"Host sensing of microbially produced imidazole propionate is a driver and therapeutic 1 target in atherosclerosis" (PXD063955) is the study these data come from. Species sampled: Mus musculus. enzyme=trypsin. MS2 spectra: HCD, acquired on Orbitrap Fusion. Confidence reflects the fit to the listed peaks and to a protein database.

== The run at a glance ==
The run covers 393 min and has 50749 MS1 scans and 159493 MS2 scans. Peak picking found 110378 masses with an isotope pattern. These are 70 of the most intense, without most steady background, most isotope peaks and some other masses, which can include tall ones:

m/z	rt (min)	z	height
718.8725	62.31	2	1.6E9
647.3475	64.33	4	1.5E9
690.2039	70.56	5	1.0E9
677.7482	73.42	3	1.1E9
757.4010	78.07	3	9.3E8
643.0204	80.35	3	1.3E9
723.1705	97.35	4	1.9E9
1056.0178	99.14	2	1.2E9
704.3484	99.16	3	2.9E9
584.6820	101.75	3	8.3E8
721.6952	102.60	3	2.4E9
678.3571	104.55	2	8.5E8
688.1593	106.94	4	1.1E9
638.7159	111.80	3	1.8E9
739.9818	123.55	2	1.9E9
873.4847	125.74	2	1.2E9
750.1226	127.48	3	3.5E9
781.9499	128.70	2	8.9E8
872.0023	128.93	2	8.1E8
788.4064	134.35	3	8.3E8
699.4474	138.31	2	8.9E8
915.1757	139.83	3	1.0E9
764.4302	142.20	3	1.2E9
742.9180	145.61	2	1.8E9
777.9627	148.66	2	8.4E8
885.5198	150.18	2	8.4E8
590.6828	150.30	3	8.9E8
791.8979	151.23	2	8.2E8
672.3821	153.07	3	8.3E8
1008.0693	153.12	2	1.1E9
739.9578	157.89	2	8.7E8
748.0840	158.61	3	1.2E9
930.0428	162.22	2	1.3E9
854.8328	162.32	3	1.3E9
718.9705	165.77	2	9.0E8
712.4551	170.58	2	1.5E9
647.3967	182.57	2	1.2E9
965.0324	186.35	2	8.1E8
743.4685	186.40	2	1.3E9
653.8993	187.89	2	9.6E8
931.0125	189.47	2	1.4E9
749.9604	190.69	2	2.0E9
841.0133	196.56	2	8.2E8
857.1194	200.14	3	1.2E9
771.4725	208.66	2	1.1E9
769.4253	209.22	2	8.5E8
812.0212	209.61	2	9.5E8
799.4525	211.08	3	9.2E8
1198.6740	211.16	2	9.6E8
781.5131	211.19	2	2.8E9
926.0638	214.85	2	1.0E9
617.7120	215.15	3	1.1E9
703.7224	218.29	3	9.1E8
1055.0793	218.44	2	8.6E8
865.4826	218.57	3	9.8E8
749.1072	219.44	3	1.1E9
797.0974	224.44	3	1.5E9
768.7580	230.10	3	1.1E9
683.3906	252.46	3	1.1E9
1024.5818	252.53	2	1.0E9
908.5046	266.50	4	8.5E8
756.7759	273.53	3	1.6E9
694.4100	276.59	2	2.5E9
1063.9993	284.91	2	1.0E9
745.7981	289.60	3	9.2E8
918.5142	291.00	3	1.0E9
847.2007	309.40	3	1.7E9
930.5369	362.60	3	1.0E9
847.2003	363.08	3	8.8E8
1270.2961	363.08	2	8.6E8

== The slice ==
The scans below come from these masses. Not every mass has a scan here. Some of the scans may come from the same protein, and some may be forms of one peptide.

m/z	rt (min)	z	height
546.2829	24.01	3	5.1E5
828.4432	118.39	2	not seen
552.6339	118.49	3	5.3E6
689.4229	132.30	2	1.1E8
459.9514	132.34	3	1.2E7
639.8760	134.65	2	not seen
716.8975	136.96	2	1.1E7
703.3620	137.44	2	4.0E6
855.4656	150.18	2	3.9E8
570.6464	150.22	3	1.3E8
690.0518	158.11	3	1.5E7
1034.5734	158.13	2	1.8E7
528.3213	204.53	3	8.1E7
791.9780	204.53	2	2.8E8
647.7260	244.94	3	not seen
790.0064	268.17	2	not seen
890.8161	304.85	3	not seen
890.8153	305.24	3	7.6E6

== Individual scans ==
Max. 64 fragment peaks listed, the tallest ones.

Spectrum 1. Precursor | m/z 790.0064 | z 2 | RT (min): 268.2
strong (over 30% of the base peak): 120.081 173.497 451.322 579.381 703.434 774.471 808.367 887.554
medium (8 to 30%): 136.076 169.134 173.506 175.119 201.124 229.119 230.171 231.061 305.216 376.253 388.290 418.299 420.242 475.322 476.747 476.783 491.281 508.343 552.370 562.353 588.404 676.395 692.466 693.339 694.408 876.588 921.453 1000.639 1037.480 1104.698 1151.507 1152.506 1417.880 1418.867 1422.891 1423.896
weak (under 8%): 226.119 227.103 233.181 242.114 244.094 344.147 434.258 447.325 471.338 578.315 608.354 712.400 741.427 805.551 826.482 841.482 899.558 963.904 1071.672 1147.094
Shortlist:
#1 (+304.21)-AVLDALLAGK(+304.21), probability 99%
Source protein: Microtubule-associated protein 1S (Map1s, Q8C052)
Peak identities: 305.216 intact tag, 376.253 b1, 447.325 a2, 451.322 y1, 475.322 b2, 508.343 y2, 562.353 y3-17, 579.381 y3, 588.404 b3, 692.466 y4, 703.434 b4, 774.471 b5, 805.551 y5, 876.588 y6, 887.554 b6, 1000.639 b7, 1071.672 b8, 1104.698 y8

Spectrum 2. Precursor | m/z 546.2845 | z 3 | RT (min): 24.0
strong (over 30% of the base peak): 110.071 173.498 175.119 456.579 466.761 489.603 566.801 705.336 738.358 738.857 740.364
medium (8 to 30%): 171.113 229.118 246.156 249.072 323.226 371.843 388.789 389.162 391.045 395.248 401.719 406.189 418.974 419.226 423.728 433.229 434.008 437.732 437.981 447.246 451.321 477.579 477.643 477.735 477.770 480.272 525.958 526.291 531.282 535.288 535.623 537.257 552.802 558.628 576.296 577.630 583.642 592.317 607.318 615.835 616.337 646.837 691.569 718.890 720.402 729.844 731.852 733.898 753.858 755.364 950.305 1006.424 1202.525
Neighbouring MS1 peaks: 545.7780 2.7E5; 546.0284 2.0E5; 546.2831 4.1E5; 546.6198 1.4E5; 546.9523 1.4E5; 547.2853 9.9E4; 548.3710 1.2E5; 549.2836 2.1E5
Shortlist:
#1 (+304.21)-LRGGEDEAVC(+57.02)AR, probability 99%
Source protein: Microtubule-associated protein 1S (Map1s, Q8C052)
Peak identities: 175.119 y1, 246.156 y2, 389.162 y3-17, 406.189 y3, 466.761 b6(2+), 531.282 b7(2+), 566.801 b8(2+), 576.296 y5, 616.337 b9(2+), 705.336 y6, 1006.424 y9, 1202.525 y11-17

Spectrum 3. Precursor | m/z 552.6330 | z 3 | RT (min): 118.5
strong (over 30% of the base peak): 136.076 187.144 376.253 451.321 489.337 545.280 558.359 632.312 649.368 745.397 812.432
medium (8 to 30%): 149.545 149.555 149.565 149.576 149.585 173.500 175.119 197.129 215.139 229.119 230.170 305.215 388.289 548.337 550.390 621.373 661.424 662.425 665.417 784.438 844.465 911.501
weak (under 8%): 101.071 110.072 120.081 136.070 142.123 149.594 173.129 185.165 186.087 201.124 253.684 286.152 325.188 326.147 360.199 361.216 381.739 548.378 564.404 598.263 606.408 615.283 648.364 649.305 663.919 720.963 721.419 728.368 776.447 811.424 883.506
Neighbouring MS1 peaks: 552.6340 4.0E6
Shortlist:
#1 (+304.21)-ALC(+57.02)YVISGQGQR, probability 99%
Source protein: Microtubule-associated protein 1S (Map1s, Q8C052)
Peak identities: 101.071 Imm-Q, 136.076 Imm-Y, 173.129 IS-28 internal, 175.119 y1, 186.087 GQ internal, 201.124 IS internal, 286.152 y2-17, 305.215 intact tag, 360.199 y3, 376.253 b1, 489.337 b2, 545.280 y5, 615.283 y6-17, 621.373 a3, 632.312 y6, 649.368 b3, 728.368 y7-17, 745.397 y7, 784.438 a4, 812.432 b4, 844.465 y8, 883.506 a5, 911.501 b5

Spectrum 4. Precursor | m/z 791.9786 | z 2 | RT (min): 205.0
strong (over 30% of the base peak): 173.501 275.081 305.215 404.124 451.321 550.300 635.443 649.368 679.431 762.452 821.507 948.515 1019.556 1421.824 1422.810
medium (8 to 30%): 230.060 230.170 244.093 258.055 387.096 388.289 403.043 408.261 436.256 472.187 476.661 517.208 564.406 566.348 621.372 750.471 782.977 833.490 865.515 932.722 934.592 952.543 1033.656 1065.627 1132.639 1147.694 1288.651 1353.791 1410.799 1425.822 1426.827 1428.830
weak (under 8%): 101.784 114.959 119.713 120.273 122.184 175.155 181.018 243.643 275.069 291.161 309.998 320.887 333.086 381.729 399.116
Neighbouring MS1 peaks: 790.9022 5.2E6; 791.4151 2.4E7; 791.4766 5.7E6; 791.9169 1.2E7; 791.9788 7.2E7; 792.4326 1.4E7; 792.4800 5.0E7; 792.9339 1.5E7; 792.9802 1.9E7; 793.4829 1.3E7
Shortlist:
#1 (+304.21)-MNVLADALK(+304.21), probability 99%
Source protein: Small ribosomal subunit protein uS8 (Rps15a, P62245)
Peak identities: 305.215 intact tag, 408.261 a1, 436.256 b1, 451.321 y1, 550.300 b2, 564.406 y2, 621.372 a3, 635.443 y3, 649.368 b3, 750.471 y4, 762.452 b4, 782.977 precursor-18(2+), 821.507 y5, 833.490 b5, 934.592 y6, 948.515 b6, 1019.556 b7, 1033.656 y7, 1132.639 b8, 1147.694 y8

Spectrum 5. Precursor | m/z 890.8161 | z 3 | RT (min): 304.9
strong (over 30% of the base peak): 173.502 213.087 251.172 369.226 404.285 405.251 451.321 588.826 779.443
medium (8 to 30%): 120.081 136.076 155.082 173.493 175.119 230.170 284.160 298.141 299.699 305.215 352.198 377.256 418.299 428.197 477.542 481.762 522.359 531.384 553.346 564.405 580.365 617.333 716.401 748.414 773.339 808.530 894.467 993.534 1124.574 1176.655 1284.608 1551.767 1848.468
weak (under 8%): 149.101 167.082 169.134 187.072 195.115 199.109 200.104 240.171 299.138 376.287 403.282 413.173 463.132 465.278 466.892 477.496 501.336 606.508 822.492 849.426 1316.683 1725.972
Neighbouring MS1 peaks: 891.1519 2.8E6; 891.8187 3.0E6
Shortlist:
#1 (+304.21)-VPPPLPDVPGIC(+57.02)MVDPEALPPR, probability 99%
Source protein: Microtubule-associated protein 1S (Map1s, Q8C052)
Peak identities: 175.119 y1, 298.141 PEA internal, 305.215 intact tag, 352.198 y3-17, 369.226 y3, 376.287 a1, 404.285 b1, 405.251 PPPL internal, 428.197 PGIC(+57.02) internal, 465.278 y4-17, 501.336 b2, 553.346 y5, 617.333 PPPLPD internal, 779.443 y7, 808.530 b5, 894.467 y8, 993.534 y9, 1124.574 y10, 1284.608 y11, 1551.767 y14

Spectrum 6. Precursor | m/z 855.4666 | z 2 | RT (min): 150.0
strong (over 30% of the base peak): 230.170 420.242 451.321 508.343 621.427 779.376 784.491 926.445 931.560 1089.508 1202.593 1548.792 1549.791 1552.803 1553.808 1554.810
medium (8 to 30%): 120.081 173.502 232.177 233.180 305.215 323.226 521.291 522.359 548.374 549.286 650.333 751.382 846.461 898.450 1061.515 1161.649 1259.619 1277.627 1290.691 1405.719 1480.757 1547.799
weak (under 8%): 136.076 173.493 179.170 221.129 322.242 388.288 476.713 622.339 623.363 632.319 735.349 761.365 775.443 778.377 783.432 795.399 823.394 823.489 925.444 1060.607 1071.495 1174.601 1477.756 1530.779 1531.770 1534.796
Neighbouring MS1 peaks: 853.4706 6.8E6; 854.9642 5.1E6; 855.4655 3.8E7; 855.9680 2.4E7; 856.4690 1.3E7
Shortlist:
#1 (+304.21)-DETEFYLGK(+304.21), probability 99%
Source protein: Large ribosomal subunit protein eL33 (Rpl35a, O55142)
Peak identities: 120.081 Imm-F, 136.076 Imm-Y, 305.215 intact tag, 420.242 b1, 451.321 y1, 508.343 y2, 521.291 a2, 549.286 b2, 621.427 y3, 622.339 a3, 632.319 b3-18, 650.333 b3, 751.382 a4, 761.365 b4-18, 779.376 b4, 784.491 y4, 846.461 precursor-18(2+), 898.450 a5, 926.445 b5, 931.560 y5, 1060.607 y6, 1061.515 a6, 1071.495 b6-18, 1089.508 b6, 1161.649 y7, 1174.601 a7, 1202.593 b7, 1259.619 b8, 1290.691 y8

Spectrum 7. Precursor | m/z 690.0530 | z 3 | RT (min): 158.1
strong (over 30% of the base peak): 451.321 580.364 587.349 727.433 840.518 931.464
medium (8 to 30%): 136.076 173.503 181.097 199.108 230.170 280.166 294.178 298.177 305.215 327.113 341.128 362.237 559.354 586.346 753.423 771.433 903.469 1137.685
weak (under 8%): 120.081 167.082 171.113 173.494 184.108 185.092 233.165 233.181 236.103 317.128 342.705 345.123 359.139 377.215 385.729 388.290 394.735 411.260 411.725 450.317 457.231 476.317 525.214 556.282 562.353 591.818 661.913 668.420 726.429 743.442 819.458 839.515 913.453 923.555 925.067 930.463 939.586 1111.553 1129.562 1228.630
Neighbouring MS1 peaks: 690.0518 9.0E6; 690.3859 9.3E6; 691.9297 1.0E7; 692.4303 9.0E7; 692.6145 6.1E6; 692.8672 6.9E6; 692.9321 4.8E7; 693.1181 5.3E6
Shortlist:
#1 (+304.21)-GPQPSC(+57.02)PTVLFEK(+304.21), probability 99%
Source protein: Microtubule-associated protein 1S (Map1s, Q8C052)
Peak identities: 120.081 Imm-F, 167.082 PS-18 internal, 171.113 PT-28 internal, 181.097 PT-18 internal, 185.092 PS internal, 199.108 PT internal, 280.166 PTV-18 internal, 298.177 PTV internal, 305.215 intact tag, 327.113 PSC(+57.02)-18 internal, 341.128 C(+57.02)PT-18 internal, 345.123 PSC(+57.02) internal, 359.139 C(+57.02)PT internal, 362.237 b1, 411.260 PTVL internal, 451.321 y1, 559.354 a3, 562.353 y2-18, 580.364 y2, 587.349 b3, 727.433 y3, 743.442 a5, 753.423 b5-18, 771.433 b5, 840.518 y4, 903.469 a6, 913.453 b6-18, 931.464 b6, 939.586 y5, 1111.553 b8-18, 1129.562 b8, 1137.685 y7, 1228.630 b9

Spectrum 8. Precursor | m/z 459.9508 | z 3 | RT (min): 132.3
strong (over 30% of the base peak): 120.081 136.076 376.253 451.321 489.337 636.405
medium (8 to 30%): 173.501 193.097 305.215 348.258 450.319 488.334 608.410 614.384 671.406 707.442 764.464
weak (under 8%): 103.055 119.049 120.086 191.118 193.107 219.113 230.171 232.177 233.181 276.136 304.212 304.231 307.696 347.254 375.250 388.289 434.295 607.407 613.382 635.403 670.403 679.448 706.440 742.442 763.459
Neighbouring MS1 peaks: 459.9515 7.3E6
Shortlist:
#1 (+304.21)-AIFAGYK(+304.21), probability 99%
Source protein: Large ribosomal subunit protein eL33 (Rpl35a, O55142)
Peak identities: 120.081 Imm-F, 136.076 Imm-Y, 191.118 FA-28 internal, 219.113 FA internal, 276.136 FAG internal, 305.215 intact tag, 307.696 y2(2+), 348.258 a1, 376.253 b1, 434.295 y1-17, 451.321 y1, 489.337 b2, 608.410 a3, 614.384 y2, 636.405 b3, 671.406 y3, 679.448 a4, 707.442 b4, 742.442 y4, 764.464 b5

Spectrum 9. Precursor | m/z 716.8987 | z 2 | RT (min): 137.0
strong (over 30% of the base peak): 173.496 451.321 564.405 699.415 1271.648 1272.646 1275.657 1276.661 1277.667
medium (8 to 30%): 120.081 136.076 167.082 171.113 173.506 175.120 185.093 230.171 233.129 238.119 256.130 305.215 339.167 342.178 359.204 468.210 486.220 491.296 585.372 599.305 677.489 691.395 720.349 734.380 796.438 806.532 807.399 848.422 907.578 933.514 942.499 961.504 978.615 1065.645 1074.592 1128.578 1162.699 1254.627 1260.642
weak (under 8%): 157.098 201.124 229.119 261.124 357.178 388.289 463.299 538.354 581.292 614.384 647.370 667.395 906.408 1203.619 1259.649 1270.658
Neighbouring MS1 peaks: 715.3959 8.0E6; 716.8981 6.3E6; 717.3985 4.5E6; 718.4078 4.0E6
Shortlist:
#1 (+304.21)-WQN(+0.98)NLLPSR, probability 85%
#2 (+304.21)-WQ(+0.98)NNLLPSR, probability 15%
The site of the modification is ambiguous.
Source protein: Small ribosomal subunit protein uS8 (Rps15a, P62245)
Peak identities for the first candidate: 175.120 y1, 305.215 intact tag, 342.178 y3-17, 359.204 y3, 463.299 a1, 491.296 b1, 585.372 y5, 699.415 y6, 734.380 b3, 796.438 y7-18, 848.422 b4, 933.514 a5, 942.499 y8, 961.504 b5, 1074.592 b6

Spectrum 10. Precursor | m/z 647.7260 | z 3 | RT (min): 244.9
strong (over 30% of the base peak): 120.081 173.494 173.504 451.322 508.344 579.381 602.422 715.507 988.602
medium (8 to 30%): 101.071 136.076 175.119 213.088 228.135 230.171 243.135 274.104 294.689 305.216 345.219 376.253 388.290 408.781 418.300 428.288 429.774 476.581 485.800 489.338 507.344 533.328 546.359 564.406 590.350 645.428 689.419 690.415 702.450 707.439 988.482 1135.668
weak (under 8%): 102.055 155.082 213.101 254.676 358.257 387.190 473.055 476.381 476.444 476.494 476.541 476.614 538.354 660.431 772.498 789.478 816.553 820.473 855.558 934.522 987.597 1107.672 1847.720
Shortlist:
#1 (+304.21)-ALLLTGDFVQAGK(+304.21), probability 99%
Source protein: Large ribosomal subunit protein mL46 (Mrpl46, Q9EQI8)
Peak identities: 101.071 Imm-Q, 120.081 Imm-F, 228.135 VQ internal, 254.676 y2(2+), 274.104 TGD internal, 305.216 intact tag, 376.253 b1, 387.190 LTGD internal, 451.322 y1, 489.338 b2, 508.344 y2, 579.381 y3, 602.422 b3, 690.415 y4-17, 707.439 y4, 715.507 b4, 789.478 y5-17, 816.553 b5, 855.558 b6-18, 988.602 b7, 1107.672 a8, 1135.668 b8

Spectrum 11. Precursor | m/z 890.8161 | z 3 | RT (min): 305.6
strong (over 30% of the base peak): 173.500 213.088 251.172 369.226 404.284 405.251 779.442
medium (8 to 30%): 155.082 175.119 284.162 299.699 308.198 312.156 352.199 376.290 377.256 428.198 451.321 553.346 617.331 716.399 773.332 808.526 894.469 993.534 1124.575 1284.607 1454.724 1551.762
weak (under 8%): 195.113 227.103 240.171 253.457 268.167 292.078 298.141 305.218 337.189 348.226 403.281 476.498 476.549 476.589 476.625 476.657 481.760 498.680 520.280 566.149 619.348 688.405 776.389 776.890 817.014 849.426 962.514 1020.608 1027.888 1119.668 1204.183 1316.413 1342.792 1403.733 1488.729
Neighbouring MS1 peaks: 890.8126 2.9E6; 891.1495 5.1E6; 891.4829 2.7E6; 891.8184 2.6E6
Same precursor as scan 5. Recurring here: scan 5's y3, y5, y7, y8, y9, y10, y11 and y14.
Shortlist:
#1 (+304.21)-VPPPLPDVPGIC(+57.02)MVDPEALPPR, probability 99%
Source protein: Microtubule-associated protein 1S (Map1s, Q8C052)
Peak identities: 155.082 PG internal, 175.119 y1, 195.113 PP internal, 213.088 PD internal, 227.103 PE internal, 268.167 PGI internal, 292.078 C(+57.02)M internal, 298.141 PEA internal, 308.198 PPL internal, 312.156 PDV internal, 352.199 y3-17, 369.226 y3, 376.290 a1, 404.284 b1, 405.251 PPPL internal, 428.198 PGIC(+57.02) internal, 520.280 PPLPD internal, 553.346 y5, 617.331 PPPLPD internal, 619.348 PPLPDV internal, 776.389 y14(2+), 776.890 y14(2+)+i, 779.442 y7, 808.526 b5, 894.469 y8, 993.534 y9, 1020.608 b7, 1119.668 b8, 1124.575 y10, 1284.607 y11, 1454.724 y13, 1551.762 y14

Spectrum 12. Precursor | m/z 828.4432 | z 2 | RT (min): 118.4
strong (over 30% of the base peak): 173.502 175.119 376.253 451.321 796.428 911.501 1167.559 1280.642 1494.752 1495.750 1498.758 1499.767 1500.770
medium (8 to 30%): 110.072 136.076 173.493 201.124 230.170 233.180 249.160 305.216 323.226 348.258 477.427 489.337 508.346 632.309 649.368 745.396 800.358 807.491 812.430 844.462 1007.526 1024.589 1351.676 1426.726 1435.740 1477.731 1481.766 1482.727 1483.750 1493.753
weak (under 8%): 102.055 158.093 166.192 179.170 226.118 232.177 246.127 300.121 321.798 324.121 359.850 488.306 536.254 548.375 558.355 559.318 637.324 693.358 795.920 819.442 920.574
The same neutral mass as scan 3, at another charge and at about the same time. The peaks in common include that scan's b2, b3, b4, b5, y1, y6, y7 and y8.
Shortlist:
#1 (+304.21)-ALC(+57.02)YVISGQGQR, probability 99%
Source protein: Microtubule-associated protein 1S (Map1s, Q8C052)
Peak identities: 136.076 Imm-Y, 158.093 y1-17, 175.119 y1, 305.216 intact tag, 348.258 a1, 376.253 b1, 489.337 b2, 536.254 LC(+57.02)YV internal, 632.309 y6, 649.368 b3, 745.396 y7, 812.430 b4, 819.442 precursor-18(2+), 844.462 y8, 911.501 b5, 1007.526 y9, 1024.589 b6, 1167.559 y10, 1280.642 y11, 1481.766 b11

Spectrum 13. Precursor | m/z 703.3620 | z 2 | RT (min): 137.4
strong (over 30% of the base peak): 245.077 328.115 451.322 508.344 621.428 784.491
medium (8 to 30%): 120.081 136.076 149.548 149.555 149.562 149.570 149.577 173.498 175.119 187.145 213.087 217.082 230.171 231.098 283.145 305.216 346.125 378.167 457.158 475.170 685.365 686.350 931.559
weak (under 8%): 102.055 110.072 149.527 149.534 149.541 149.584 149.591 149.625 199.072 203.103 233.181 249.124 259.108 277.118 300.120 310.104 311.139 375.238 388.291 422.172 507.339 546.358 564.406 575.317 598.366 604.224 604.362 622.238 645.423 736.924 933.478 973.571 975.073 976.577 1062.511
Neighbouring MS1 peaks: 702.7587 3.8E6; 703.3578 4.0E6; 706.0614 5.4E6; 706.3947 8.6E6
Against scan 6, the neutral mass is about 304.21 Da lighter. Shared peaks include scan 6's y1, y2, y3, y4 and y5. Moved by the same mass: scan 6's b2 to 245.077, b3 to 346.125, b4 to 475.170, b5 to 622.238.
Shortlist:
#1 DETEFYLGK(+304.21), probability 99%
Source protein: Large ribosomal subunit protein eL33 (Rpl35a, O55142)
Peak identities: 102.055 Imm-E, 120.081 Imm-F, 136.076 Imm-Y, 203.103 ET-28 internal, 213.087 ET-18 internal, 217.082 a2, 231.098 ET internal, 245.077 b2, 249.124 EF-28 internal, 259.108 EF-18 internal, 277.118 EF internal, 283.145 FY-28 internal, 305.216 intact tag, 311.139 FY internal, 328.115 b3-18, 346.125 b3, 378.167 TEF internal, 451.322 y1, 457.158 b4-18, 475.170 b4, 508.344 y2, 604.224 b5-18, 621.428 y3, 622.238 b5, 784.491 y4, 931.559 y5

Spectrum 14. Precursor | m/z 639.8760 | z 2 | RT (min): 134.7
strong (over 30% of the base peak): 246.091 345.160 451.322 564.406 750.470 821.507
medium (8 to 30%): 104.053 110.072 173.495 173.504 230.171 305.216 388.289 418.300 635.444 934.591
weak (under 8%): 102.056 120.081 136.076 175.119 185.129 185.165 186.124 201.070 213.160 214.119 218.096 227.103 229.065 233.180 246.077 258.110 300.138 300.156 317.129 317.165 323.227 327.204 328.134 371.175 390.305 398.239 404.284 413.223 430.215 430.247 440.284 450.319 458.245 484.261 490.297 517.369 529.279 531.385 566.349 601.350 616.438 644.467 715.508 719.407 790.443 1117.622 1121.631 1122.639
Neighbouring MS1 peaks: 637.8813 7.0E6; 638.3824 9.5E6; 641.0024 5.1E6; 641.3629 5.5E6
Compared with scan 4, this peptide measures about 304.21 Da lighter. Recurring here: scan 4's y1, y2, y3, y4, y5 and y6. Shifted by that mass: that scan's b2 to 246.091, b3 to 345.160, b4 to 458.245, b5 to 529.279.
Shortlist:
#1 MNVLADALK(+304.21), probability 99%
Source protein: Small ribosomal subunit protein uS8 (Rps15a, P62245)
Peak identities: 104.053 Imm-M, 185.129 LA internal, 185.165 VL-28 internal, 186.124 NV-28 internal, 213.160 VL internal, 214.119 NV internal, 218.096 a2, 229.065 b2-17, 246.091 b2, 258.110 ADA internal, 300.156 LAD internal, 305.216 intact tag, 317.165 a3, 327.204 NVL internal, 328.134 b3-17, 345.160 b3, 398.239 NVLA internal, 430.247 a4, 451.322 y1, 458.245 b4, 529.279 b5, 564.406 y2, 635.444 y3, 750.470 y4, 821.507 y5, 934.591 y6

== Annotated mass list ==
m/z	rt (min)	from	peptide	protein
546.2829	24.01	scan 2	(+304.21)-LRGGEDEAVC(+57.02)AR	Map1s
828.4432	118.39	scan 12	(+304.21)-ALC(+57.02)YVISGQGQR	Map1s
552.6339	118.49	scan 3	(+304.21)-ALC(+57.02)YVISGQGQR	Map1s
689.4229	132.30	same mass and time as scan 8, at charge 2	(+304.21)-AIFAGYK(+304.21)	Rpl35a
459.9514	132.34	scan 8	(+304.21)-AIFAGYK(+304.21)	Rpl35a
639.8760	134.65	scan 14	MNVLADALK(+304.21)	Rps15a
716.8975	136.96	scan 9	(+304.21)-WQN(+0.98)NLLPSR (site uncertain)	Rps15a
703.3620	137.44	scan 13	DETEFYLGK(+304.21)	Rpl35a
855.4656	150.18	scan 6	(+304.21)-DETEFYLGK(+304.21)	Rpl35a
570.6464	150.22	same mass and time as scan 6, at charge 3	(+304.21)-DETEFYLGK(+304.21)	Rpl35a
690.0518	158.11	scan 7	(+304.21)-GPQPSC(+57.02)PTVLFEK(+304.21)	Map1s
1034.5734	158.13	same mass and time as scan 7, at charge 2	(+304.21)-GPQPSC(+57.02)PTVLFEK(+304.21)	Map1s
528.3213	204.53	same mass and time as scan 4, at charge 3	(+304.21)-MNVLADALK(+304.21)	Rps15a
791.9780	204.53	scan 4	(+304.21)-MNVLADALK(+304.21)	Rps15a
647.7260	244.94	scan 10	(+304.21)-ALLLTGDFVQAGK(+304.21)	Mrpl46
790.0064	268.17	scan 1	(+304.21)-AVLDALLAGK(+304.21)	Map1s
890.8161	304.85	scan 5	(+304.21)-VPPPLPDVPGIC(+57.02)MVDPEALPPR	Map1s
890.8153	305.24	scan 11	(+304.21)-VPPPLPDVPGIC(+57.02)MVDPEALPPR	Map1s

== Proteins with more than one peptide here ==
- Scans 1, 2, 3, 5, 7, 11 and 12: 5 peptides of Microtubule-associated protein 1S (Map1s, Q8C052). These scans cover residues 341-352, 368-380, 743-764, 887-898 and 905-914 of its 973 residues.
- Scans 4, 9 and 14: 2 peptides of Small ribosomal subunit protein uS8 (Rps15a, P62245). These scans cover residues 4-12 and 89-97 of its 130 residues.
- Scans 6, 8 and 13: 2 peptides of Large ribosomal subunit protein eL33 (Rpl35a, O55142). These scans cover residues 9-15 and 37-45 of its 110 residues.